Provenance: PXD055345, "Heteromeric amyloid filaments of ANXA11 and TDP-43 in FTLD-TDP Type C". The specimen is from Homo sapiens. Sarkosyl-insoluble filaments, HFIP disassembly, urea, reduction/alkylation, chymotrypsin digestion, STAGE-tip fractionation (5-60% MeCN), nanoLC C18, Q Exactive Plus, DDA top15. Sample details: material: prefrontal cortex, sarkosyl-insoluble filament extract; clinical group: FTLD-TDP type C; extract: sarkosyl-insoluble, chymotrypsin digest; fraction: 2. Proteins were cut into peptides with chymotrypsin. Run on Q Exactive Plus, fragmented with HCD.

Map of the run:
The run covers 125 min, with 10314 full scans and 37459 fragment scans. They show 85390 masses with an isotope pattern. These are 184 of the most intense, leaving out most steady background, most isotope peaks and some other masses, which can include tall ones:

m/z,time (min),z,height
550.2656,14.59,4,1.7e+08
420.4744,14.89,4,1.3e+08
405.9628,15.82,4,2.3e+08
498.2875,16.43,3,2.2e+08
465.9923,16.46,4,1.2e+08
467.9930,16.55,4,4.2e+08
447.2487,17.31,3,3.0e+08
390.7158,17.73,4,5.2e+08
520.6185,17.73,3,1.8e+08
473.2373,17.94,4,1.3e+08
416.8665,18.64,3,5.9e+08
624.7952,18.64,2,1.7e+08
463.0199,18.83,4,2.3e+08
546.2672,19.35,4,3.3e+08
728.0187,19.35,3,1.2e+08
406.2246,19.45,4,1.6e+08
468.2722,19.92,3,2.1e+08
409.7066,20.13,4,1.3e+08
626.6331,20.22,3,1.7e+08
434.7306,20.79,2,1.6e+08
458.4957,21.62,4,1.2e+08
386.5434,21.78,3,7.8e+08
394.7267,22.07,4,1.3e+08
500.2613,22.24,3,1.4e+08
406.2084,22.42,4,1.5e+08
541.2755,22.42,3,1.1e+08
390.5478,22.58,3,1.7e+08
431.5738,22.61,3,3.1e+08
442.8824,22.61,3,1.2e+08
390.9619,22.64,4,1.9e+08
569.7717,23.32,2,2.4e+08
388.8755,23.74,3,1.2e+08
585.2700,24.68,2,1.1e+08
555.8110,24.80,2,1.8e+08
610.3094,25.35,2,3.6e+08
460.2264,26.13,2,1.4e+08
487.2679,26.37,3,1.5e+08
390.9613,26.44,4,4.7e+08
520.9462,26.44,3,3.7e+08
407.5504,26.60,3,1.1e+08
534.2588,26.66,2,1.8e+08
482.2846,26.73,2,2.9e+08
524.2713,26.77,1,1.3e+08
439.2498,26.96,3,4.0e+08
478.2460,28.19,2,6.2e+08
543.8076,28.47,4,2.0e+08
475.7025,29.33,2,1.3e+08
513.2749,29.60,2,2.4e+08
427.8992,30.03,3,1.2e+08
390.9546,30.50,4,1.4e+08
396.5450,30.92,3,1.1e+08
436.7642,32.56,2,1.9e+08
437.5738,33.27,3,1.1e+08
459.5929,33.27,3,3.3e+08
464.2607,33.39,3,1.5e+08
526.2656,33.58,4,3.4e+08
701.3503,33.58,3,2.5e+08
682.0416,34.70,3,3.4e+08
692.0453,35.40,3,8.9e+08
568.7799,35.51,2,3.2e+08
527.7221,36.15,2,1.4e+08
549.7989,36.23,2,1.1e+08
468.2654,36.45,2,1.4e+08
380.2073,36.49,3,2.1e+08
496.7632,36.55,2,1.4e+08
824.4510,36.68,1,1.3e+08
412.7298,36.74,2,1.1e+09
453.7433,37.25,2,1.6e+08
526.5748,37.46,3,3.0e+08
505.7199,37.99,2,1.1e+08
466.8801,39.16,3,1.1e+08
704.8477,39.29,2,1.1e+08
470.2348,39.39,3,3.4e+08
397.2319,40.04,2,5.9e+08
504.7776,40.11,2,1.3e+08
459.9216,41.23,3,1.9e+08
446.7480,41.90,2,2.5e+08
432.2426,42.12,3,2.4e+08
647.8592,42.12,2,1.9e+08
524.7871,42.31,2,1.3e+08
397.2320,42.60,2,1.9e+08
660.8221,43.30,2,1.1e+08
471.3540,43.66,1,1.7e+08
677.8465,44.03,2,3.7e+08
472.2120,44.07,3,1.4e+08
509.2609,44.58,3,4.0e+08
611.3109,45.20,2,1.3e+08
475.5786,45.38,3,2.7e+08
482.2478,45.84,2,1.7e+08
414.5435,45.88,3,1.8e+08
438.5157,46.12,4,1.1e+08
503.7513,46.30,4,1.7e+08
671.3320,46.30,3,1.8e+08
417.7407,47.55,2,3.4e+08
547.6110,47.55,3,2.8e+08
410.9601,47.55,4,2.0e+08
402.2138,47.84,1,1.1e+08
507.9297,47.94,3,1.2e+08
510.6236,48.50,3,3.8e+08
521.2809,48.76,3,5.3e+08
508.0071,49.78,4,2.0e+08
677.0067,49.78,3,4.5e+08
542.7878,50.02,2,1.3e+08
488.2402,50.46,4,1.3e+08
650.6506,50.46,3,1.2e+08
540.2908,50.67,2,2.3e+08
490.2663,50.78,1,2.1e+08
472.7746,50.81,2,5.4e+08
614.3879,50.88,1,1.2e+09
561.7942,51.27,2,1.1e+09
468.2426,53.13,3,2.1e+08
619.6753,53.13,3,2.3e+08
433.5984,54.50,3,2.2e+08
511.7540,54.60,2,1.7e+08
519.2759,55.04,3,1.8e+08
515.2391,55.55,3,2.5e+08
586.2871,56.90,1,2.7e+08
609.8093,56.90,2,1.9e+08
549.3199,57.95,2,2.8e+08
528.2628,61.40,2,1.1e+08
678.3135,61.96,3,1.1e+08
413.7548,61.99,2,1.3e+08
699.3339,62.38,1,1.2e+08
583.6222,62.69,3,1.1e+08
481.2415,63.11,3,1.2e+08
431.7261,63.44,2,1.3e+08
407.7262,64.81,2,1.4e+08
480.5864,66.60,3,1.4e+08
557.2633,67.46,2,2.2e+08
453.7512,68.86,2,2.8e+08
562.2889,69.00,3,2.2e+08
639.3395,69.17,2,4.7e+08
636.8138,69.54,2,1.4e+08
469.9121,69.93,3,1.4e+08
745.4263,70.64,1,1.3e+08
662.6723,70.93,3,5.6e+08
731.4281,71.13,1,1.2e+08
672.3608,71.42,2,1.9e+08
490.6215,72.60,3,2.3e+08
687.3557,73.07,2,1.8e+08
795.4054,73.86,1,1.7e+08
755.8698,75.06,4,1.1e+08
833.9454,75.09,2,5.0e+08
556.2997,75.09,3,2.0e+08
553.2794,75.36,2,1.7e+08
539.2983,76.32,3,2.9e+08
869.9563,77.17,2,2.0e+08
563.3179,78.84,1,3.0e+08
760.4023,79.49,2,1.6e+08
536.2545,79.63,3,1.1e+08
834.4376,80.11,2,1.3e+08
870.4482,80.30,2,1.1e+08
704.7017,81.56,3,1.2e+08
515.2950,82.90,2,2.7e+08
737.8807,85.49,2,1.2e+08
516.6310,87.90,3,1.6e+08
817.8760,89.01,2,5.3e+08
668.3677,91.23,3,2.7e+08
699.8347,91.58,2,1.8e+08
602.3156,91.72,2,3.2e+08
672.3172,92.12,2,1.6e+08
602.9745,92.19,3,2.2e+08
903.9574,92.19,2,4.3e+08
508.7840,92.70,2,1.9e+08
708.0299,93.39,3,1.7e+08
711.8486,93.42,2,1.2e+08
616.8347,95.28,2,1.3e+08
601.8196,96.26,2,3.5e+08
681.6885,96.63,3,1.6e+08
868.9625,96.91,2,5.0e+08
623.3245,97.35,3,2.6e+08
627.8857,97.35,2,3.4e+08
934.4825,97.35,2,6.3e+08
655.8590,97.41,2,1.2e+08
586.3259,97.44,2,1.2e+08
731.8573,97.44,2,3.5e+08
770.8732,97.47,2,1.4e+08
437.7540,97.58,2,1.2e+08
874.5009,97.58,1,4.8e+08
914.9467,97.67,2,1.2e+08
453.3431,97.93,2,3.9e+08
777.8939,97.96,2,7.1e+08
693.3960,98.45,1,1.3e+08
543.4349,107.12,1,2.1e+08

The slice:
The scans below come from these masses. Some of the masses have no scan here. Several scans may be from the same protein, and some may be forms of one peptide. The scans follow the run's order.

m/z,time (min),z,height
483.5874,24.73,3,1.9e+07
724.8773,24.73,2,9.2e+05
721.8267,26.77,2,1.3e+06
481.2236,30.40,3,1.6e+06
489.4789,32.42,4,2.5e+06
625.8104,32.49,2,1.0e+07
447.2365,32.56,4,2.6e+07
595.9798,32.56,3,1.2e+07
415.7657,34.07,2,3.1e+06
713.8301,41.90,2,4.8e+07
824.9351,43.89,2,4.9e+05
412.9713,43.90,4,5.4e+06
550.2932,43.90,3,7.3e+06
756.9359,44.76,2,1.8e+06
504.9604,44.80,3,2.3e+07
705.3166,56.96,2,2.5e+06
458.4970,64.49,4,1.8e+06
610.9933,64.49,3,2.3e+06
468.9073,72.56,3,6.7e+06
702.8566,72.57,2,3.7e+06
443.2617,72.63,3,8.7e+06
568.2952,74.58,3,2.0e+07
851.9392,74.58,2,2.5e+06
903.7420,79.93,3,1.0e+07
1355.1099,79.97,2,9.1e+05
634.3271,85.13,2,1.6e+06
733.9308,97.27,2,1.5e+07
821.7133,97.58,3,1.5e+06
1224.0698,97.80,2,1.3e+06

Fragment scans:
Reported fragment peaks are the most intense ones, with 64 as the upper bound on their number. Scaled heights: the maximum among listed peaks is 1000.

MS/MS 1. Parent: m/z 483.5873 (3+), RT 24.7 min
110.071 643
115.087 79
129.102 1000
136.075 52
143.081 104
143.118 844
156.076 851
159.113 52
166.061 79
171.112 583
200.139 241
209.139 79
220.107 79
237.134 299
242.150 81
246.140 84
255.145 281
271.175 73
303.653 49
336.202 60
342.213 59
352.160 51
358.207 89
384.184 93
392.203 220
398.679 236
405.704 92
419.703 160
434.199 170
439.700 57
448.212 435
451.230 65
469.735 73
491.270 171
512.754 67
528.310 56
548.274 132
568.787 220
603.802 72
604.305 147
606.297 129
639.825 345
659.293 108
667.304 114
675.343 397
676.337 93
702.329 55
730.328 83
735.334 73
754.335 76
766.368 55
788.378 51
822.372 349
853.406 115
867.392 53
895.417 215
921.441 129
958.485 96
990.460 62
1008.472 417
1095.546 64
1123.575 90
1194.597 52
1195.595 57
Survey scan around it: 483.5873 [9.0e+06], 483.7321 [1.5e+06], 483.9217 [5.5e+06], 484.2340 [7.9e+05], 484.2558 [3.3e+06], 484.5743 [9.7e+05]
Fragment ions: y1 +H = 156.08, y2 +V = 255.15, y3 +H = 392.20, y4 +V = 491.27, y4++ = 246.14, y5 +D = 606.30, y5++ = 303.65, y6 +E = 735.33, y7 +S = 822.37, y8 +V = 921.44, y9 +S = 1008.47, y10++ +K = 568.79, y11++ +A = 604.31, y12++ +A = 639.83, y13++ +A = 675.34, b2 +VA = 171.11, b3 +A = 242.15, b6 +AKS = 528.31, b10 = 958.49, y2-H2O = 237.13, y9-H2O = 990.46, a2 = 143.12, int AA-CO = 115.09, int AA = 143.08, int AK = 200.14, int AAK = 271.18, int VHV = 336.20, int AAAK = 342.21, int DVH = 352.16, int AAKS = 358.21, int DVHV = 451.23, immonium H = 110.07
What it could be:
1. VAAAKSVSEDVHVH (confidence 99%)

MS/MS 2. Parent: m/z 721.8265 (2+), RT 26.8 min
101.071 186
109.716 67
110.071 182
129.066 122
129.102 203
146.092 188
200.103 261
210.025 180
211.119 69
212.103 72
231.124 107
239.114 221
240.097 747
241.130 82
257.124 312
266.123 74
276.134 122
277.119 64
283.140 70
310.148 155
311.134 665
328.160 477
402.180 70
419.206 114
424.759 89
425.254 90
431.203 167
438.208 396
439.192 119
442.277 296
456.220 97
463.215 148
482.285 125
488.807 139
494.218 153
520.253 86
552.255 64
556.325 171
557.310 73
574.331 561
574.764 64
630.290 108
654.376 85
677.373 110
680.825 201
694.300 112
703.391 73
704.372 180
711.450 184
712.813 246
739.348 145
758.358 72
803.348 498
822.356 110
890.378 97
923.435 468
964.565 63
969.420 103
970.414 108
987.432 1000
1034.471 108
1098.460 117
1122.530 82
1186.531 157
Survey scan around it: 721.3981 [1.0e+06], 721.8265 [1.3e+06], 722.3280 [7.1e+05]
Fragment ions: y3 +HQF = 431.20, y6 +PM(+15.99)Q = 803.35, y6++ = 402.18, y7 +S = 890.38, y8 +P = 987.43, y8++ = 494.22, y10 +AQ = 1186.53, b2 +QQ = 257.12, b3 +A = 328.16, b4 +Q = 456.22, y2-H2O = 276.13, y2-NH3 = 277.12, y6-CH4SO = 739.35, y8-CH4SO = 923.44, y8-H2O = 969.42, y8-NH3 = 970.41, y9-NH3 = 1098.46, y10-CH4SO = 1122.53, b2-H2O = 239.11, b2-NH3 = 240.10, b3-H2O = 310.15, b3-NH3 = 311.13, b4-H2O = 438.21, b4-NH3 = 439.19, a1 = 101.07, prec-H2O++ = 712.81, int QA = 200.10, int QH = 266.12, int PSPM(+15.99)QH = 694.30, immonium H = 110.07
What it could be:
1. QQAQPSPM(+15.99)QHQF (confidence 99%)

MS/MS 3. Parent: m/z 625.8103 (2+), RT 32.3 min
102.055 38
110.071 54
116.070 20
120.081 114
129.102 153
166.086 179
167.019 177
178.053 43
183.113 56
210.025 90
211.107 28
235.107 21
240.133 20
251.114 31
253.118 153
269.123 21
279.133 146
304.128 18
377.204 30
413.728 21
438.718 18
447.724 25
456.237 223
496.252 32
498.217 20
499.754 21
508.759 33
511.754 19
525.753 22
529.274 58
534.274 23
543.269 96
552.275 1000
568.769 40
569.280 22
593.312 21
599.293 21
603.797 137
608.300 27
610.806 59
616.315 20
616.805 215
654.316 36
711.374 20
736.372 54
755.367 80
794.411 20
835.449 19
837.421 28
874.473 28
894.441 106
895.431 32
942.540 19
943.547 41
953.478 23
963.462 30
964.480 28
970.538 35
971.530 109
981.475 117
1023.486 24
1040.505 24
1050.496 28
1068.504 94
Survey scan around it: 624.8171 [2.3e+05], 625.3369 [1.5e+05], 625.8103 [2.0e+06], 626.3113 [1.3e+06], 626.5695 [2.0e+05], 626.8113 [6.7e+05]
Fragment ions: y1 +F = 166.09, y2 +S = 253.12, y5 +TGS = 498.22, y6 +R = 654.32, y7 +T = 755.37, y9 +ER = 1040.51, b2 +(-17.03)-QV = 211.11, b4 +ER = 496.25, b6++ +TR = 377.20, b8++ +TG = 456.24, b9++ +S = 499.75, b10++ +S = 543.27, y2-H2O = 235.11, y9-NH3 = 1023.49, y9-H2O++ = 511.75, b6-NH3 = 736.37, b7-NH3 = 837.42, b8-NH3 = 894.44, b8-NH3++ = 447.72, b9-NH3 = 981.48, b10-NH3 = 1068.50, a2 = 183.11, prec-H2O++ = 616.81, immonium E = 102.06, immonium F = 120.08
What it could be:
1. (-17.03)-QVERTRTGSSF (confidence 99%)

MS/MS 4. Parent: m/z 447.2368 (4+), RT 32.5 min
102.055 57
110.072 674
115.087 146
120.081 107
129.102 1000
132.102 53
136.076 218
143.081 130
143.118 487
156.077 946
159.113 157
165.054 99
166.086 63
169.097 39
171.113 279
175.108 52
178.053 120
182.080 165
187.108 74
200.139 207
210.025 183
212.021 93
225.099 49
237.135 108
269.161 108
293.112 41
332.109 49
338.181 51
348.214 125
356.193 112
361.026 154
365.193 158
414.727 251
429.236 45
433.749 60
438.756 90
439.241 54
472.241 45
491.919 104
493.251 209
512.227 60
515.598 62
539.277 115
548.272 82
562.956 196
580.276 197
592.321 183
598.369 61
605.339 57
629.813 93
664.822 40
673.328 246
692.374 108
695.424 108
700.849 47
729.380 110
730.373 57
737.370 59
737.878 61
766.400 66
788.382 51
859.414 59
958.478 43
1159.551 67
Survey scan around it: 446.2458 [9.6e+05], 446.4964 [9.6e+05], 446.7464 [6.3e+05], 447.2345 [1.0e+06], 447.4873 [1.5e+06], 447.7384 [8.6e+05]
Against scan 1, the neutral mass is about 337.18 Da heavier. The peaks in common include scan 1's b2, b10 and y1. Moved by the same mass, divided by the ion's charge: scan 1's y2 to 592.32 (y5 here), y3 to 729.38 (y6 here), y4++ to 414.73 (y7++ here), y5++ to 472.24 (y8++ here), y7 to 1159.55 (y10 here).
Fragment ions: y1 +H = 156.08, y2 +L = 269.16, y3 +S = 356.19, y4 +H = 493.25, y5 +V = 592.32, y6 +H = 729.38, y6++ = 365.19, y7++ +V = 414.73, y8++ +D = 472.24, y10 +SE = 1159.55, y10++ = 580.28, y11++ +V = 629.81, y12++ +S = 673.33, y13++ +K = 737.37, y13+++ = 491.92, y14+++ +A = 515.60, y15+++ +A = 539.28, y16+++ +A = 562.96, b2 +VA = 171.11, b10 = 958.48, y3-H2O = 338.18, a2 = 143.12, int AA-CO = 115.09, int AA = 143.08, int SV-CO = 159.11, int SV-H2O = 169.10, int SV = 187.11, int AK = 200.14, int HS = 225.10, int VH = 237.14, int SED = 332.11, immonium E = 102.06, immonium H = 110.07, y13++ 13C = 737.88
What it could be:
1. VAAAKSVSEDVHVHSLH (confidence 99%)

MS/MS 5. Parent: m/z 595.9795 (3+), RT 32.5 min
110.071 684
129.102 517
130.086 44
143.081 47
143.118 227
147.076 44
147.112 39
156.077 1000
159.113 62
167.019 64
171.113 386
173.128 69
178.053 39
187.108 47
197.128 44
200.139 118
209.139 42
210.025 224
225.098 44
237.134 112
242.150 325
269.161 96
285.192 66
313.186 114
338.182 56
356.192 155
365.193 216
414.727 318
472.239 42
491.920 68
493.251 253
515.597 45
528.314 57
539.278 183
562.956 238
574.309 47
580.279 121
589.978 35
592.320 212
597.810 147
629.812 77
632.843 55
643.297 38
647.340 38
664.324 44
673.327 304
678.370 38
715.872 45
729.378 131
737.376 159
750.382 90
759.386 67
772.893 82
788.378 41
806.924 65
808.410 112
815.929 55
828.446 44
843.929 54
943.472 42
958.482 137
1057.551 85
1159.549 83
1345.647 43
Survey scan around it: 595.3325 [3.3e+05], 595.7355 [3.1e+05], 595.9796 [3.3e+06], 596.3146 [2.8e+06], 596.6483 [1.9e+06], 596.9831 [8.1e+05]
Same neutral mass as scan 4, at another charge and at about the same time. Recurring here: that scan's y10, y10++, y11++, y12++, y13++, y14+++, y15+++ and y16+++.
Fragment ions: y1 +H = 156.08, y2 +L = 269.16, y3 +S = 356.19, y4 +H = 493.25, y5 +V = 592.32, y6 +H = 729.38, y6++ = 365.19, y7 +V = 828.45, y7++ = 414.73, y8 +D = 943.47, y8++ = 472.24, y10 +SE = 1159.55, y10++ = 580.28, y11++ +V = 629.81, y12 +S = 1345.65, y12++ = 673.33, y13++ +K = 737.38, y14++ +A = 772.89, y14+++ = 515.60, y15++ +A = 808.41, y15+++ = 539.28, y16++ +A = 843.93, y16+++ = 562.96, b2 +VA = 171.11, b3 +A = 242.15, b4 +A = 313.19, b6 +KS = 528.31, b10 = 958.48, b11 +V = 1057.55, b12++ +H = 597.81, b13++ +V = 647.34, b14++ +H = 715.87, b15++ +S = 759.39, b16++ +L = 815.93, y3-H2O = 338.18, y5-H2O = 574.31, y12-H2O++ = 664.32, b15-H2O++ = 750.38, b16-H2O++ = 806.92, a2 = 143.12, a4 = 285.19, prec-H2O+++ = 589.98, int AA = 143.08, int SV-CO = 159.11, int SV = 187.11, int AK = 200.14, int VH-CO = 209.14, int HS = 225.10, int VH = 237.13, immonium H = 110.07
What it could be:
1. VAAAKSVSEDVHVHSLH (confidence 99%)

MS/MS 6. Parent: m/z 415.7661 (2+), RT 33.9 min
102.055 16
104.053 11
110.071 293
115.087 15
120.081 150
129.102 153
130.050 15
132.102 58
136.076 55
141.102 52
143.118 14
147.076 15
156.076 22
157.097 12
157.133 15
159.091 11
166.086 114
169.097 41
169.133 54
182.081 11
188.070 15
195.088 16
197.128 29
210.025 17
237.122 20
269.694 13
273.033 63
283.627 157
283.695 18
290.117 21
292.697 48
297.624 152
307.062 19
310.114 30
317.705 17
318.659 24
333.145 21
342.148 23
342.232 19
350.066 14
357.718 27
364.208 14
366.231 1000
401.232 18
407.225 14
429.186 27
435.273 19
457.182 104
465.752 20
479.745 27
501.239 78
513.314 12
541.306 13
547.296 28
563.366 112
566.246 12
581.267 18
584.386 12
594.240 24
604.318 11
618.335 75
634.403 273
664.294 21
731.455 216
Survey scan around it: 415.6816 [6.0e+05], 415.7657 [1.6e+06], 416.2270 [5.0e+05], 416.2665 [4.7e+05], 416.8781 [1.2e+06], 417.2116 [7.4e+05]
Fragment ions: y1 +F = 166.09, y3 +RL = 435.27, y4 +K = 563.37, y5 +A = 634.40, y5++ = 317.71, y6 +P = 731.46, y6++ = 366.23, b2 +VP = 197.13, y6-NH3++ = 357.72, a2 = 169.13, int PA-CO = 141.10, int PA = 169.10, immonium F = 120.08
What it could be:
1. VPAKRLF (confidence 90%)

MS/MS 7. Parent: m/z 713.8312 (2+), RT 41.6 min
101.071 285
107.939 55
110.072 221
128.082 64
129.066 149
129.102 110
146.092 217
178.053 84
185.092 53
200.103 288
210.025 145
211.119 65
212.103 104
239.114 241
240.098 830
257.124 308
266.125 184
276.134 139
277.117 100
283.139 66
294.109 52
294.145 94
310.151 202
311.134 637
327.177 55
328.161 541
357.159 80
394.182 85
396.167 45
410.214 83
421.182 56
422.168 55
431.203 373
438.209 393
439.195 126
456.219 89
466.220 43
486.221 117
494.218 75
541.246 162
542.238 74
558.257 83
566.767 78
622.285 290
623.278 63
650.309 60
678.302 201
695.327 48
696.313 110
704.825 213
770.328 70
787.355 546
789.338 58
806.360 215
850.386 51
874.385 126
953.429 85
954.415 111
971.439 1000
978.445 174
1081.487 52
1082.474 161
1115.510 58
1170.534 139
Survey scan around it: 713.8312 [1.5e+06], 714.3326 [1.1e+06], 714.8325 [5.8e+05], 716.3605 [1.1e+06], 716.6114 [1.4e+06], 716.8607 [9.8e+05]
Compared with scan 2, the neutral mass is about 15.99 Da lighter. The peaks in common include scan 2's b2, b3, b4 and y3. Moved by the same mass, divided by the ion's charge: scan 2's y6 to 787.36, y6++ to 394.18, y7 to 874.39, y8 to 971.44, y8++ to 486.22.
Fragment ions: y2 +QF = 294.15, y3 +H = 431.20, y6 +PMQ = 787.36, y6++ = 394.18, y7 +S = 874.39, y8 +P = 971.44, y8++ = 486.22, y10 +AQ = 1170.53, b2 +QQ = 257.12, b3 +A = 328.16, b4 +Q = 456.22, y2-H2O = 276.13, y2-NH3 = 277.12, y4-NH3 = 542.24, y6-NH3 = 770.33, y8-H2O = 953.43, y8-NH3 = 954.42, y9-H2O = 1081.49, y9-NH3 = 1082.47, y9-H2O++ = 541.25, b2-H2O = 239.11, b2-NH3 = 240.10, b3-H2O = 310.15, b3-NH3 = 311.13, b4-H2O = 438.21, b4-NH3 = 439.20, b6-NH3 = 623.28, b8-H2O = 850.39, b9-H2O = 978.45, b10-H2O = 1115.51, b10-H2O++ = 558.26, a1 = 101.07, prec-H2O++ = 704.83, int PS = 185.09, int QA = 200.10, int QH = 266.13, int PMQ = 357.16, int PMQH = 494.22, int PSPMQH = 678.30, immonium H = 110.07
What it could be:
1. QQAQPSPMQHQF (confidence 99%)

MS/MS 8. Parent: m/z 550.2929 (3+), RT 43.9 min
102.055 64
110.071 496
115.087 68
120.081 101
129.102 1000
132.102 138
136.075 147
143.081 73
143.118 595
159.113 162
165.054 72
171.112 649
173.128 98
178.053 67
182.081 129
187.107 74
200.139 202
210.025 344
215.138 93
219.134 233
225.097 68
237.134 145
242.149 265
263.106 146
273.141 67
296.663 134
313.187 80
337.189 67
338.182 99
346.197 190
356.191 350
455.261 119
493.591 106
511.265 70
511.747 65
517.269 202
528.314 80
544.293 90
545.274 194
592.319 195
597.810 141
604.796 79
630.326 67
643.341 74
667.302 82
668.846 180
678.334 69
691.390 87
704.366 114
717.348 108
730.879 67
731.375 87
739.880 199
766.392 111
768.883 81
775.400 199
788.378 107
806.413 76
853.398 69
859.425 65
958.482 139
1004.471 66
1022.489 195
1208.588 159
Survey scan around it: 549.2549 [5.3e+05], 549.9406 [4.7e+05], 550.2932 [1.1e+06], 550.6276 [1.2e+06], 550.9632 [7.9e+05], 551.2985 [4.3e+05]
Compared with scan 5, this peptide measures about 137.06 Da lighter. Shared peaks include scan 5's b2, b3, b4, b6, b10 and b12++. Moved by the same mass: scan 5's y2 to 132.10 (y1 here), y3 to 219.13 (y2 here), y4 to 356.19 (y3 here), y5 to 455.26 (y4 here), y6 to 592.32 (y5 here).
Fragment ions: y1 +L = 132.10, y2 +S = 219.13, y3 +H = 356.19, y4 +V = 455.26, y5 +H = 592.32, y5++ = 296.66, y6 +V = 691.39, y6++ = 346.20, y7 +D = 806.41, y9 +SE = 1022.49, y9++ = 511.75, y11 +SV = 1208.59, y11++ = 604.80, y12++ +K = 668.85, y13++ +A = 704.37, y14++ +A = 739.88, y14+++ = 493.59, y15++ +A = 775.40, y15+++ = 517.27, b2 +VA = 171.11, b3 +A = 242.15, b4 +A = 313.19, b6 +KS = 528.31, b10 = 958.48, b12++ +VH = 597.81, y3-H2O = 338.18, y6-H2O++ = 337.19, y9-H2O = 1004.47, y14-H2O++ = 730.88, y14-NH3++ = 731.38, y15-H2O++ = 766.39, a2 = 143.12, prec-H2O+++ = 544.29, int AA-CO = 115.09, int AA = 143.08, int SV-CO = 159.11, int SV = 187.11, int AK = 200.14, int HS = 225.10, int VH = 237.13, immonium E = 102.06, immonium H = 110.07
What it could be:
1. VAAAKSVSEDVHVHSL (confidence 99%)

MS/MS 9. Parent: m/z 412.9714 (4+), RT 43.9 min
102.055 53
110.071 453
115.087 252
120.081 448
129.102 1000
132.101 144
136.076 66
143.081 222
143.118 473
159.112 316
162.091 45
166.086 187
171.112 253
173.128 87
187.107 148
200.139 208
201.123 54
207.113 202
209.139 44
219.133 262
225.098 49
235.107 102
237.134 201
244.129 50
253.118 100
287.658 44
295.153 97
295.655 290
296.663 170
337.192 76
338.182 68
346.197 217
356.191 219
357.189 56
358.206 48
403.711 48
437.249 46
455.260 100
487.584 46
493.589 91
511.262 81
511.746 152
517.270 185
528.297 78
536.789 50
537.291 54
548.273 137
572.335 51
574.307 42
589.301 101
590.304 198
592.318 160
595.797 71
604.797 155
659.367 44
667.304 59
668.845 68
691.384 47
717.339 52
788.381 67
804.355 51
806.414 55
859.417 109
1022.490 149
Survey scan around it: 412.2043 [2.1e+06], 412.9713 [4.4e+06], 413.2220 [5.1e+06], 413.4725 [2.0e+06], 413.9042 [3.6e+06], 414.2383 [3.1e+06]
Same neutral mass as scan 8, in a different charge state and at about the same time. Recurring here: that scan's y6++, y7, y9, y9++, y11++, y12++, y14+++ and y15+++.
Fragment ions: y1 +L = 132.10, y2 +S = 219.13, y3 +H = 356.19, y4 +V = 455.26, y5 +H = 592.32, y5++ = 296.66, y6 +V = 691.38, y6++ = 346.20, y7 +D = 806.41, y7++ = 403.71, y9 +SE = 1022.49, y9++ = 511.75, y11++ +SV = 604.80, y12++ +K = 668.85, y14+++ +AA = 493.59, y15+++ +A = 517.27, b2 +VA = 171.11, y2-H2O = 201.12, y3-H2O = 338.18, y4-H2O = 437.25, y5-H2O = 574.31, y5-H2O++ = 287.66, y6-H2O++ = 337.19, y11-H2O++ = 595.80, a2 = 143.12, int AA-CO = 115.09, int AA = 143.08, int SV-CO = 159.11, int SV = 187.11, int AK = 200.14, int VH-CO = 209.14, int HS = 225.10, int VH = 237.13, int AAKS = 358.21, immonium E = 102.06, immonium H = 110.07
What it could be:
1. VAAAKSVSEDVHVHSL (confidence 99%)

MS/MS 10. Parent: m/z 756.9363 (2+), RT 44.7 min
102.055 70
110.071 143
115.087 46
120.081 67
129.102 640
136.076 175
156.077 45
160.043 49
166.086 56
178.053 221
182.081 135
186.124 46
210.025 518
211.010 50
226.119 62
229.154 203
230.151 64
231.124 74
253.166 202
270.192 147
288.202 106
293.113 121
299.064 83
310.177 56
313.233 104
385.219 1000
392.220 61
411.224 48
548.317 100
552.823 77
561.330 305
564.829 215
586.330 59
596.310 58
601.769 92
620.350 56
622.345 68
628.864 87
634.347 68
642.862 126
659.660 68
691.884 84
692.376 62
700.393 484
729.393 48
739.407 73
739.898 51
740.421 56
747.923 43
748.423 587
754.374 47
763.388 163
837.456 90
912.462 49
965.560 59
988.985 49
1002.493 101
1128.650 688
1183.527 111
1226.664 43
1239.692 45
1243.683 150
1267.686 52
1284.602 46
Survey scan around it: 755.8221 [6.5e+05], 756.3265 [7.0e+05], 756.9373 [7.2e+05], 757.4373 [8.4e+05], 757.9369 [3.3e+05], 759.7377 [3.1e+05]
Fragment ions: y2 +PL = 229.15, y3 +Y = 392.22, y4 +R = 548.32, y9 = 1128.65, y9++ = 564.83, y10 +D = 1243.68, y10++ = 622.35, y11++ +R = 700.39, b2 +LR = 270.19, b3 +D = 385.22, b5 +PN = 596.31, b7 +LQ = 837.46, b8 +K = 965.56, b9++ +R = 561.33, b10++ +Y = 642.86, y11-NH3++ = 691.88, b2-NH3 = 253.17, b6-NH3 = 692.38, b10-NH3 = 1267.69, b10-NH3++ = 634.35, prec-H2O++ = 747.92, prec-NH3++ = 748.42, immonium Y = 136.08
What it could be:
1. LRDPNLQKRYPL (confidence 99%)

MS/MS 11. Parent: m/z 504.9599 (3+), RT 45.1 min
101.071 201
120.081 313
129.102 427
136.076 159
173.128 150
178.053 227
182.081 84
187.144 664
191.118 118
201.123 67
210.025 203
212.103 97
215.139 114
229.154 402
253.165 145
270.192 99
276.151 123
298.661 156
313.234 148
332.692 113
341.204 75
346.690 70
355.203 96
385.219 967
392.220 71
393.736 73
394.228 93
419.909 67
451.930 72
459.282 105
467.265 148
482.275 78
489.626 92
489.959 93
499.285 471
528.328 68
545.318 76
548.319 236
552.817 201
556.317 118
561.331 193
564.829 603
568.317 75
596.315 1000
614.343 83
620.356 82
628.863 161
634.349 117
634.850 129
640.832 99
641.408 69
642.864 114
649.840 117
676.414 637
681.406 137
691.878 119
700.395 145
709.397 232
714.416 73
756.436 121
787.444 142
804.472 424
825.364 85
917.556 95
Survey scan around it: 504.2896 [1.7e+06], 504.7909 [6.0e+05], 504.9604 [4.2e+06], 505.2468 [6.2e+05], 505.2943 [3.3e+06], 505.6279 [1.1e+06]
The same neutral mass as scan 10, in a different charge state and at about the same time. The peaks in common include scan 10's b5, b9++, b10++, y2, y3, y4, y9++ and y11++.
Fragment ions: y2 +PL = 229.15, y3 +Y = 392.22, y4 +R = 548.32, y5 +K = 676.41, y6 +Q = 804.47, y7 +L = 917.56, y7++ = 459.28, y9++ +PN = 564.83, y11++ +RD = 700.40, y11+++ = 467.27, b2 +LR = 270.19, b3 +D = 385.22, b4 +P = 482.28, b5 +N = 596.32, b5++ = 298.66, b6 +L = 709.40, b6++ = 355.20, b9++ +QKR = 561.33, b10++ +Y = 642.86, y6-NH3 = 787.44, y6-NH3++ = 394.23, y9-NH3++ = 556.32, y11-NH3++ = 691.88, b2-NH3 = 253.17, b6-NH3++ = 346.69, b9-NH3++ = 552.82, b10-NH3++ = 634.35, a5 = 568.32, a6 = 681.41, prec-NH3+++ = 499.29, int PN = 212.10, int KRYP = 545.32, immonium Q = 101.07, immonium Y = 136.08, b10-NH3++ 13C = 634.85
What it could be:
1. LRDPNLQKRYPL (confidence 99%)

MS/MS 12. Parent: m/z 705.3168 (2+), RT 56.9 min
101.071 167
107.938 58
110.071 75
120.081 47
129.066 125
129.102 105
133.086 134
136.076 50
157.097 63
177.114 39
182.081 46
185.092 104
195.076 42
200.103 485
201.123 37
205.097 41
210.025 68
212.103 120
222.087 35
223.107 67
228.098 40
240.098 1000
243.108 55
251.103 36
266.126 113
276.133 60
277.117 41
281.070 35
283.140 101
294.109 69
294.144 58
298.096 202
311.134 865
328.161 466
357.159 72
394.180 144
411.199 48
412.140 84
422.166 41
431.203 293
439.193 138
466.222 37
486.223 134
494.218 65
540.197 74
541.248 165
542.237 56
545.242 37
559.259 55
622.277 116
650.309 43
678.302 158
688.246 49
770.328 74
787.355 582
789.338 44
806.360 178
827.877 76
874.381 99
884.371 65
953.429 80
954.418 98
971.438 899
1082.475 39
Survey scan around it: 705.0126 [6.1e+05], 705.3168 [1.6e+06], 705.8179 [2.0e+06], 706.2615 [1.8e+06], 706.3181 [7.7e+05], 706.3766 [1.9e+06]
Compared with scan 7, this peptide measures about 17.03 Da lighter. Shared peaks include that scan's y2, y3, y6, y6++, y7, y8 and y8++. Shifted by that mass: that scan's b2 to 240.10, b3 to 311.13, b4 to 439.19.
Fragment ions: y2 +QF = 294.14, y3 +H = 431.20, y4 +Q = 559.26, y6 +PM = 787.36, y6++ = 394.18, y7 +S = 874.38, y8 +P = 971.44, y8++ = 486.22, b2 +(-17.03)-QQ = 240.10, b3 +A = 311.13, b4 +Q = 439.19, y2-H2O = 276.13, y2-NH3 = 277.12, y4-NH3 = 542.24, y6-NH3 = 770.33, y8-H2O = 953.43, y8-NH3 = 954.42, y9-NH3 = 1082.48, y9-H2O++ = 541.25, b2-H2O = 222.09, b3-NH3 = 294.11, b4-NH3 = 422.17, a2 = 212.10, a3 = 283.14, a4 = 411.20, int PS-CO = 157.10, int PS = 185.09, int QA = 200.10, int QH = 266.13, int QAQ = 328.16, int PMQ = 357.16, int PMQH = 494.22, int PMQHQ = 622.28, int PSPMQH = 678.30, immonium Q = 101.07, immonium H = 110.07, immonium F = 120.08
What it could be:
1. (-17.03)-QQAQPSPMQHQF (confidence 99%)

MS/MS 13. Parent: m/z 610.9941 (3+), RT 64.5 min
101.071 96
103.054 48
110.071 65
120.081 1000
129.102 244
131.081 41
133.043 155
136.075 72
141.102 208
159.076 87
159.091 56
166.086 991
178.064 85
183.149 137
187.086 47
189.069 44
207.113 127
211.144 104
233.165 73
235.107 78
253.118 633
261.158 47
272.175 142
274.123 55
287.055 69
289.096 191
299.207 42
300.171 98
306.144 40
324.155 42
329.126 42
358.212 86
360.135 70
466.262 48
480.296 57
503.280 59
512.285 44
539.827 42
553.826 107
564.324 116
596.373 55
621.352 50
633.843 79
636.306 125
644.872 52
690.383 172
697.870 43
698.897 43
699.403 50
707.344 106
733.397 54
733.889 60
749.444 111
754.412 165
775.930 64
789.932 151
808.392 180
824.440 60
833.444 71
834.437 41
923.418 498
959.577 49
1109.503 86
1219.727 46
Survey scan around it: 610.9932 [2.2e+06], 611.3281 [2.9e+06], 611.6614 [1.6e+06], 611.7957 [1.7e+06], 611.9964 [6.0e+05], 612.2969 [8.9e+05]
Fragment ions: y1 +F = 166.09, y2 +S = 253.12, y3 +A = 324.16, b3 +KAV = 299.21, b5 +QH = 564.32, b7 +GK = 749.44, b9 +PI = 959.58, b9++ = 480.30, b10++ +F = 553.83, b11 +I = 1219.73, b12++ +C(+57.02) = 690.38, b13++ +Q = 754.41, b14++ +A = 789.93, b15++ +S = 833.44, y2-H2O = 235.11, y3-H2O = 306.14, b3-H2O++ = 141.10, b15-H2O++ = 824.44, int AS-CO = 131.08, int AS = 159.08, int PI-CO = 183.15, int PI = 211.14, int IF-CO = 233.17, int IF = 261.16, int IC(+57.02) = 274.12, int C(+57.02)Q = 289.10, int PIF = 358.21, int C(+57.02)QA = 360.14, immonium Q = 101.07, immonium H = 110.07, immonium F = 120.08, immonium C(cam) = 133.04
What it could be:
1. KAVQHGKPIFIC(+57.02)QASF (confidence 99%)

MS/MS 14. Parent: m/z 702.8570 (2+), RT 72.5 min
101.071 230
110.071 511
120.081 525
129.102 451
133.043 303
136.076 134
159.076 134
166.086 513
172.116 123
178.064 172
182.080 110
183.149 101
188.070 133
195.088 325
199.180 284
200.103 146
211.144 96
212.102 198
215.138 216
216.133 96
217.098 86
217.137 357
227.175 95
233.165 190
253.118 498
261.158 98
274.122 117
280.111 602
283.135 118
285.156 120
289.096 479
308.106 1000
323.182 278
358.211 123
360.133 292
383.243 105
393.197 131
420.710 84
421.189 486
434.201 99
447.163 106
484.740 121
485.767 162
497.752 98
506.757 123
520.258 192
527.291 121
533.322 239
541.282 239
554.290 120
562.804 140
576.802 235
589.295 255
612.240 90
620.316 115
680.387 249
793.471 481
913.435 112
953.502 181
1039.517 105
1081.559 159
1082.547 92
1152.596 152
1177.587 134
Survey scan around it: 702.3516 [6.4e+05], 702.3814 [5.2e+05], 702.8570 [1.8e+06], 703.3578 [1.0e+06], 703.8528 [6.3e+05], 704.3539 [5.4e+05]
Against scan 13, this peptide measures about 426.26 Da lighter. The peaks in common include that scan's y1 and y2. Shifted by that mass, divided by the ion's charge: scan 13's b7 to 323.18 (b3 here), b9 to 533.32 (b5 here), b11 to 793.47 (b7 here), b13++ to 541.28 (b9++ here), b14++ to 576.80 (b10++ here).
Fragment ions: y1 +F = 166.09, y2 +S = 253.12, y5 +C(+57.02)QA = 612.24, b2 +HG = 195.09, b3 +K = 323.18, b5 +PI = 533.32, b6 +F = 680.39, b7 +I = 793.47, b8 +C(+57.02) = 953.50, b9 +Q = 1081.56, b9++ = 541.28, b10 +A = 1152.60, b10++ = 576.80, b11++ +S = 620.32, y4-H2O = 434.20, int PIF = 358.21, int C(+57.02)QA = 360.13, int FIC(+57.02) = 421.19, int C(+57.02)QAS = 447.16, immonium Q = 101.07, immonium H = 110.07, immonium F = 120.08, immonium C(cam) = 133.04
What it could be:
1. HGKPIFIC(+57.02)QASF (confidence 99%)

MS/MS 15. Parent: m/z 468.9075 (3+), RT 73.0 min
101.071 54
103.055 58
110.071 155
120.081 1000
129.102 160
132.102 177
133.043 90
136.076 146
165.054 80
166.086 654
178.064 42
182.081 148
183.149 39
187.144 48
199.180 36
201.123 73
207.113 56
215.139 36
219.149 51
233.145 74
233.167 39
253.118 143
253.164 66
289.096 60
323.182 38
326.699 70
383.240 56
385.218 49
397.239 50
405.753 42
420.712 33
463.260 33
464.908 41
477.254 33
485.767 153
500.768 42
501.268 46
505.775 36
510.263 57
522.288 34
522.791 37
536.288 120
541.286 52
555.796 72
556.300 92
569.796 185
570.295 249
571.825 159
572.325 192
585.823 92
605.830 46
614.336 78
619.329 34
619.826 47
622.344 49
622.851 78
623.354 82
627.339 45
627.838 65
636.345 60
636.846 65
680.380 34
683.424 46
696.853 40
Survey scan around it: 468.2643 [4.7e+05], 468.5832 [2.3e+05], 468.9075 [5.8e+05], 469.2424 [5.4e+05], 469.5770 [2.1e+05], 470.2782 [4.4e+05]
Same neutral mass as scan 14, at another charge and at about the same time. Shared peaks include scan 14's b3, b6, b9++, y1 and y2.
Fragment ions: y1 +F = 166.09, y2 +S = 253.12, b3 +HGK = 323.18, b6 +PIF = 680.38, b7++ +I = 397.24, b8++ +C(+57.02) = 477.25, b9++ +Q = 541.29, immonium Q = 101.07, immonium H = 110.07, immonium F = 120.08, immonium C(cam) = 133.04
What it could be:
1. HGKPIFIC(+57.02)QASF (confidence 99%)

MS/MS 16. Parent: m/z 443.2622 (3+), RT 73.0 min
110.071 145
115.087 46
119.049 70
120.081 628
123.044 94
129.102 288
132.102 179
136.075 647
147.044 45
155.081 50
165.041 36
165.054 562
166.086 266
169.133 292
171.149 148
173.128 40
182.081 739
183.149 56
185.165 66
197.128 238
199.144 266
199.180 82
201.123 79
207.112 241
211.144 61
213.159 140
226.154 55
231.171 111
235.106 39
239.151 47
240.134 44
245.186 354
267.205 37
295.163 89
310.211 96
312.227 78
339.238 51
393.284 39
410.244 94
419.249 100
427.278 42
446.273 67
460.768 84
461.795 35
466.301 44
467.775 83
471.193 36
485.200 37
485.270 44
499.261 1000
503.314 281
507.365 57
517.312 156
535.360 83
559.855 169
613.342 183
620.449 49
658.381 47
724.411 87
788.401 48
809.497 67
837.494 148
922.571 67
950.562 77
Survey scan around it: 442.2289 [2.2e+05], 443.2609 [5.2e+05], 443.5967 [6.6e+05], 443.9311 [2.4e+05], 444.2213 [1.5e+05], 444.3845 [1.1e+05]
Fragment ions: y1 +Y = 182.08, y2 +L = 295.16, b5 = 499.26, b7 +PK = 724.41, b8 +L = 837.49, b8++ = 419.25, b9++ +P = 467.78, b10++ +V = 517.31, b2-NH3 = 239.15, b2-NH3++ = 120.08, b8-H2O++ = 410.24, a8 = 809.50, int LPV = 310.21, int PKL = 339.24, int PKLPV = 535.36, immonium Y = 136.08
What it could be:
1. VRAGDPKLPVLY (confidence 99%)

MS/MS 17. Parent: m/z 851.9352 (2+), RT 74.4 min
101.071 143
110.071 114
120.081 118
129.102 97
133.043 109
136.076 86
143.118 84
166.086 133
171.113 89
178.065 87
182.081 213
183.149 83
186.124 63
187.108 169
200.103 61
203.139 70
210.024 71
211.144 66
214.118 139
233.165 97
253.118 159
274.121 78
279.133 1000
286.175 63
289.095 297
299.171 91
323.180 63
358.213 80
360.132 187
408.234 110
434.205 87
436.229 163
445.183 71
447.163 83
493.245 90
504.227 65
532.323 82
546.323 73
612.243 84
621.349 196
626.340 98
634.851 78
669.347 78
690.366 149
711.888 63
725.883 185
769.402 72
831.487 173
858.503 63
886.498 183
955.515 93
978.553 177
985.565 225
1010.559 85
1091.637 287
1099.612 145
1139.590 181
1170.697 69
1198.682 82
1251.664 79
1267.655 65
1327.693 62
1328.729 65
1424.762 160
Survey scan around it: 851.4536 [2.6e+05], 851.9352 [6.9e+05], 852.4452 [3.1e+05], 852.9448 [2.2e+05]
Compared with scan 13, this peptide measures about 128.10 Da lighter. The peaks in common include that scan's y1 and y2. Shifted by that mass, divided by the ion's charge: that scan's b5 to 436.23 (b4 here), b7 to 621.35 (b6 here), b9 to 831.49 (b8 here), b11 to 1091.64 (b10 here), b12++ to 626.34 (b11++ here).
Fragment ions: y1 +F = 166.09, y2 +S = 253.12, y5 +C(+57.02)QA = 612.24, y11 = 1267.66, b2 +AV = 171.11, b3 +Q = 299.17, b4 +H = 436.23, b5 +G = 493.25, b6 +K = 621.35, b8 +PI = 831.49, b9 +F = 978.55, b10 +I = 1091.64, b10++ = 546.32, b11 +C(+57.02) = 1251.66, b11++ = 626.34, b12++ +Q = 690.37, b13++ +A = 725.88, b14++ +S = 769.40, y4-H2O = 434.21, a2 = 143.12, a4 = 408.23, int HGK = 323.18, int PIF = 358.21, int C(+57.02)QA = 360.13, int C(+57.02)QAS = 447.16, immonium Q = 101.07, immonium H = 110.07, immonium F = 120.08, immonium C(cam) = 133.04
What it could be:
1. AVQHGKPIFIC(+57.02)QASF (confidence 99%)

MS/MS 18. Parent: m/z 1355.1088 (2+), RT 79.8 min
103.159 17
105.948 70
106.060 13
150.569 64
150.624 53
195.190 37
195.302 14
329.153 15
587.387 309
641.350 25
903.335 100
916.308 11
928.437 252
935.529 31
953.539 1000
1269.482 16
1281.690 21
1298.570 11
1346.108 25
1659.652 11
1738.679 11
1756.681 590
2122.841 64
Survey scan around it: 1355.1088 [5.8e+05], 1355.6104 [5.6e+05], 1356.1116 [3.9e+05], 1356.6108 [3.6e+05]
Fragment ions: y5 = 587.39, y9 = 953.54, y12 +RGD = 1281.69, y18++ = 928.44, b17 = 1756.68, b21 = 2122.84, y9-H2O = 935.53, b17-H2O = 1738.68, prec-H2O++ = 1346.11
What it could be:
1. (+42.01)-SSPQAPEDGQGC(+57.02)GDRGDPPGDLRSVL (confidence 60%)

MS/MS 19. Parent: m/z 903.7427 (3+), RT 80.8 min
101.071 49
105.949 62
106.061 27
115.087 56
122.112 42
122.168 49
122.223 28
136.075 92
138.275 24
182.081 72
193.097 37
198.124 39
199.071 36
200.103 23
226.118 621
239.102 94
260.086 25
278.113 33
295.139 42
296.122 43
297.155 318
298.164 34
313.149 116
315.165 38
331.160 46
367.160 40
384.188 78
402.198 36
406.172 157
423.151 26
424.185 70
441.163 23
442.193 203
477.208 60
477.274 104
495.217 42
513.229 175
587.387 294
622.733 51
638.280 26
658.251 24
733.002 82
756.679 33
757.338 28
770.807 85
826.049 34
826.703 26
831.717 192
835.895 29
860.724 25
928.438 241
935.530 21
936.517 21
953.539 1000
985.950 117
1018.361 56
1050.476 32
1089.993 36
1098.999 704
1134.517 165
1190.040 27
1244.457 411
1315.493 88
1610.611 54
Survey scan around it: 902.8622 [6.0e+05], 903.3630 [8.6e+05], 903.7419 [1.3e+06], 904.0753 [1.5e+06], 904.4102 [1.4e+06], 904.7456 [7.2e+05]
Fragment ions: y5 = 587.39, y9 = 953.54, y9++ = 477.27, y16++ = 835.90, y18++ +GQ = 928.44, y19++ +D = 985.95, y20++ +E = 1050.48, y21++ +P = 1099.00, y22++ +A = 1134.52, y24+++ +PQ = 831.72, y25+++ +S = 860.72, b4 = 442.19, b5 +A = 513.23, y9-H2O = 935.53, y9-NH3 = 936.52, y21-H2O++ = 1089.99, y23-NH3++ = 1190.04, b2-H2O = 199.07, b3-H2O = 296.12, b4-H2O = 424.19, b5-H2O = 495.22, int PQ-CO = 198.12, int QA = 200.10, int PQ = 226.12, int SPQ-H2O = 295.14, int PQA = 297.16, int SPQ = 313.15, int GDPP = 367.16, int SPQA = 384.19, int PQAPED = 638.28, immonium Q = 101.07
What it could be:
1. (+42.01)-SSPQAPEDGQGC(+57.02)GDRGDPPGDLRSVL (confidence 90%)

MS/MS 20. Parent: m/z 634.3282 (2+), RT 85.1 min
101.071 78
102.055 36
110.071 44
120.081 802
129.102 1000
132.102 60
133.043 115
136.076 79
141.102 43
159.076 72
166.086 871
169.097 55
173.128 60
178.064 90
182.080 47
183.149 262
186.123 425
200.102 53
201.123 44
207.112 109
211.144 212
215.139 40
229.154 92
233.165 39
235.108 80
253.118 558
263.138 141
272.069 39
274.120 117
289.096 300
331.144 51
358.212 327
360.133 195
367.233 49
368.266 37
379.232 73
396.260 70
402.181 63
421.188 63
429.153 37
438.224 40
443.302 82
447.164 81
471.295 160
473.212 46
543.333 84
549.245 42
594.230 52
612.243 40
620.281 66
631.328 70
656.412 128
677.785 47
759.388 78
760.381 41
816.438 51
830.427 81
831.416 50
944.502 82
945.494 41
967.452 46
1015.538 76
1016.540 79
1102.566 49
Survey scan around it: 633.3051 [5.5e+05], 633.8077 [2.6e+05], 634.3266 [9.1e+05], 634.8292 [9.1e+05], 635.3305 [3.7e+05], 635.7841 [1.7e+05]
Against scan 14, this peptide measures about 137.06 Da lighter. Shared peaks include scan 14's y1, y2 and y5. Shifted by that mass: scan 14's b3 to 186.12 (b2 here), b5 to 396.26 (b4 here), b6 to 543.33 (b5 here), b7 to 656.41 (b6 here), b8 to 816.44 (b7 here).
Fragment ions: y1 +F = 166.09, y2 +S = 253.12, y5 +C(+57.02)QA = 612.24, b2 +GK = 186.12, b4 +PI = 396.26, b5 +F = 543.33, b6 +I = 656.41, b7 +C(+57.02) = 816.44, b8 +Q = 944.50, b9 +A = 1015.54, b10 +S = 1102.57, y2-H2O = 235.11, y5-H2O = 594.23, b2-NH3 = 169.10, b4-NH3 = 379.23, a4 = 368.27, int AS = 159.08, int PI-CO = 183.15, int QA = 200.10, int PI = 211.14, int IC(+57.02) = 274.12, int C(+57.02)Q = 289.10, int PIF = 358.21, int C(+57.02)QA = 360.13, int IC(+57.02)Q = 402.18, int FIC(+57.02) = 421.19, int C(+57.02)QAS = 447.16, int PIFI = 471.30, int FIC(+57.02)Q = 549.25, int PIFIC(+57.02) = 631.33, int PIFIC(+57.02)Q = 759.39, immonium Q = 101.07, immonium F = 120.08, immonium C(cam) = 133.04, b9 13C = 1016.54
What it could be:
1. GKPIFIC(+57.02)QASF (confidence 99%)

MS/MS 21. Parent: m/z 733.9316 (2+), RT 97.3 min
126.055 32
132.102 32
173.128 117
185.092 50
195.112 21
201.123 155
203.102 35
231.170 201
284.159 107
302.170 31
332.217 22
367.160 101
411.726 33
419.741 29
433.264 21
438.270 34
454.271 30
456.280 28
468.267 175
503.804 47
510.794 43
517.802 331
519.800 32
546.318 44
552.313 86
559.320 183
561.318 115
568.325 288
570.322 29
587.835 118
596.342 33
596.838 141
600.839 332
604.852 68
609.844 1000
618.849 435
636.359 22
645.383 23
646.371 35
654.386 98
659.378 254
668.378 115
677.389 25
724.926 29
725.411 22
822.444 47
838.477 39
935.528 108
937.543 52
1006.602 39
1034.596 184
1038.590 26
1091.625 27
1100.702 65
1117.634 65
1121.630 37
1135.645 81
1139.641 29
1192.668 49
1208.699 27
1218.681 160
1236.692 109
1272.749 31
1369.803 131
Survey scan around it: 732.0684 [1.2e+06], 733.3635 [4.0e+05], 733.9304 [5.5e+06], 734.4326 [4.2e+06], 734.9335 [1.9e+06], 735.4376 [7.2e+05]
Fragment ions: y1 +L = 132.10, y2 +V = 231.17, y3 +T = 332.22, y4 +T = 433.26, y10 = 1100.70, y12 +GD = 1272.75, y13 +P = 1369.80, b2 +PP = 195.11, b4 +GD = 367.16, b8 = 822.44, b8++ = 411.73, b9 +L = 935.53, b9++ = 468.27, b10 +V = 1034.60, b10++ = 517.80, b11 +T = 1135.65, b11++ = 568.33, b12 +T = 1236.69, b12++ = 618.85, b13++ +V = 668.38, b11-H2O = 1117.63, b11-H2O++ = 559.32, b12-H2O = 1218.68, b12-H2O++ = 609.84, b13-H2O++ = 659.38, a10 = 1006.60, a12 = 1208.70, prec-H2O++ = 724.93, prec-NH3++ = 725.41, int VT-CO = 173.13, int TT-H2O = 185.09, int VT = 201.12, int TT = 203.10, int VTT-H2O = 284.16, int VTT = 302.17
What it could be:
1. PPGDLRSVLVTTVL (confidence 99%)

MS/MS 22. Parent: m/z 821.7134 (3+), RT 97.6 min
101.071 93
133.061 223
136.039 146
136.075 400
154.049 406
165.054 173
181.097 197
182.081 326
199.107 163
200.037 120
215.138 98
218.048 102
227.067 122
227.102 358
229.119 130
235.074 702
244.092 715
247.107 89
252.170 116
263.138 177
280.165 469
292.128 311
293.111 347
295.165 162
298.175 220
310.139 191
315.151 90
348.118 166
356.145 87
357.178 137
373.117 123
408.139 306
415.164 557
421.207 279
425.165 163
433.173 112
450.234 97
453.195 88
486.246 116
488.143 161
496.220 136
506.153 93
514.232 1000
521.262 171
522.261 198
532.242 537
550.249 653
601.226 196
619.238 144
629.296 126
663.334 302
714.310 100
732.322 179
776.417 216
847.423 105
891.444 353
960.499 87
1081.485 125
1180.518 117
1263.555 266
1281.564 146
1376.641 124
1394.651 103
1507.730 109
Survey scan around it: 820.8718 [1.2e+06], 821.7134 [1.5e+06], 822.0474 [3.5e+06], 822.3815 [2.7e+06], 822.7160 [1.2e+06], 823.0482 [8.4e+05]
Fragment ions: y1 +Y = 182.08, y2 +Q = 310.14, y3 +D = 425.17, b2 +SM(+15.99) = 235.07, b4 +PT = 433.17, b5 +V = 532.24, b6 +P = 629.30, b10 = 1081.49, y2-H2O = 292.13, y2-NH3 = 293.11, y3-NH3 = 408.14, b4-H2O = 415.16, b5-H2O = 514.23, int PTV-H2O = 280.17, int PTV = 298.18, int PEE = 356.15, int IDQ = 357.18, int PPPE = 421.21, int PPEE = 453.20, int DC(+57.02)ET = 506.15, int PPPEE = 550.25, int PPPEEL = 663.33, immonium Q = 101.07, immonium Y = 136.08
What it could be:
1. SM(+15.99)PTVPPPEELLDC(+57.02)ETLIDQY (confidence 90%)

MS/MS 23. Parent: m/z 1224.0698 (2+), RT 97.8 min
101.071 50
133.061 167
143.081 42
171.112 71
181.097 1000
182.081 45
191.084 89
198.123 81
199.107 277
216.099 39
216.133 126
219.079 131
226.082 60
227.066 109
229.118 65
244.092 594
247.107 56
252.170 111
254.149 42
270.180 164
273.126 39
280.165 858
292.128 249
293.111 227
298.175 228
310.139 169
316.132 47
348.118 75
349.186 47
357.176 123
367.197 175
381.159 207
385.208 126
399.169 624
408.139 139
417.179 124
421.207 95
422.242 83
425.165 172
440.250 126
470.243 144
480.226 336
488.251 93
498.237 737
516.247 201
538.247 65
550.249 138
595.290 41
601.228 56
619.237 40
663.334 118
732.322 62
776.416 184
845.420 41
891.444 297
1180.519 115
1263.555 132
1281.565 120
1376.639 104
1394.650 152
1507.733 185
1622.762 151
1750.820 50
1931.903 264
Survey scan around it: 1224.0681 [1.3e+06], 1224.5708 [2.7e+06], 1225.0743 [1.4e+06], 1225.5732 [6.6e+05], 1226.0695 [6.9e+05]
Compared with scan 22, the neutral mass is about 15.99 Da lighter. Recurring here: scan 22's y1, y2 and y3. Moved by the same mass: that scan's b2 to 219.08, b4 to 417.18, b5 to 516.25.
Fragment ions: y1 +Y = 182.08, y2 +Q = 310.14, y3 +D = 425.17, y4 +I = 538.25, y16 = 1931.90, b2 +SM = 219.08, b3 +P = 316.13, b4 +T = 417.18, b5 +V = 516.25, y2-H2O = 292.13, y2-NH3 = 293.11, y3-NH3 = 408.14, b4-H2O = 399.17, b5-H2O = 498.24, b6-H2O = 595.29, a2 = 191.08, a5 = 488.25, int PTV-H2O = 280.17, int PTV = 298.18, int IDQ = 357.18, int PPPE = 421.21, int PPPEE = 550.25, int PPPEEL = 663.33, immonium Q = 101.07
What it could be:
1. SMPTVPPPEELLDC(+57.02)ETLIDQY (confidence 90%)

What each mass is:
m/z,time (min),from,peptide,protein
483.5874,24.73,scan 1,VAAAKSVSEDVHVH,ACOT8
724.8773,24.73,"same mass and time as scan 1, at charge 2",VAAAKSVSEDVHVH,ACOT8
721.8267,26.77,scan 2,QQAQPSPM(+15.99)QHQF,ACOT8
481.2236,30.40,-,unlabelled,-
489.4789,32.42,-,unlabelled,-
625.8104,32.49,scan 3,(-17.03)-QVERTRTGSSF,ACOT8
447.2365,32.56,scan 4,VAAAKSVSEDVHVHSLH,ACOT8
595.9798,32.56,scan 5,VAAAKSVSEDVHVHSLH,ACOT8
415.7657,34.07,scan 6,VPAKRLF,ACOT8
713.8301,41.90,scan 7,QQAQPSPMQHQF,ACOT8
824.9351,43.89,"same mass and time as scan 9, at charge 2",VAAAKSVSEDVHVHSL,ACOT8
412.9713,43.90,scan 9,VAAAKSVSEDVHVHSL,ACOT8
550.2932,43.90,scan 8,VAAAKSVSEDVHVHSL,ACOT8
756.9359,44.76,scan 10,LRDPNLQKRYPL,ACOT8
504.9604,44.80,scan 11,LRDPNLQKRYPL,ACOT8
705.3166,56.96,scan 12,(-17.03)-QQAQPSPMQHQF,ACOT8
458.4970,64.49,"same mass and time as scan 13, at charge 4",KAVQHGKPIFIC(+57.02)QASF,ACOT8
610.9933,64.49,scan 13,KAVQHGKPIFIC(+57.02)QASF,ACOT8
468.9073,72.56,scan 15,HGKPIFIC(+57.02)QASF,ACOT8
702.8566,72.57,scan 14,HGKPIFIC(+57.02)QASF,ACOT8
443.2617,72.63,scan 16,VRAGDPKLPVLY,ACOT8
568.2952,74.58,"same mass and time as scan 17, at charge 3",AVQHGKPIFIC(+57.02)QASF,ACOT8
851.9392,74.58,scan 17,AVQHGKPIFIC(+57.02)QASF,ACOT8
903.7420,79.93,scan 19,(+42.01)-SSPQAPEDGQGC(+57.02)GDRGDPPGDLRSVL,ACOT8
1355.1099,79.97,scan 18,(+42.01)-SSPQAPEDGQGC(+57.02)GDRGDPPGDLRSVL (uncertain),"ACOT8, if the peptide is right"
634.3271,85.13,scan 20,GKPIFIC(+57.02)QASF,ACOT8
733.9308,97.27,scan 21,PPGDLRSVLVTTVL,ACOT8
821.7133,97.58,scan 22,SM(+15.99)PTVPPPEELLDC(+57.02)ETLIDQY,ACOT8
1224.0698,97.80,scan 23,SMPTVPPPEELLDC(+57.02)ETLIDQY,ACOT8

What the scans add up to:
- Scans 1, 2, 3, 4, 5, 6, 7, 8, 9, 10, 11, 12, 13, 14, 15, 16, 17, 19, 20, 21, 22 and 23: 15 peptides of Acyl-coenzyme A thioesterase 8 (ACOT8, O14734). These scans cover residues 2-32, 49-55, 65-81, 85-107 and 113-173 of its 319 residues. Scan 18 may belong here too.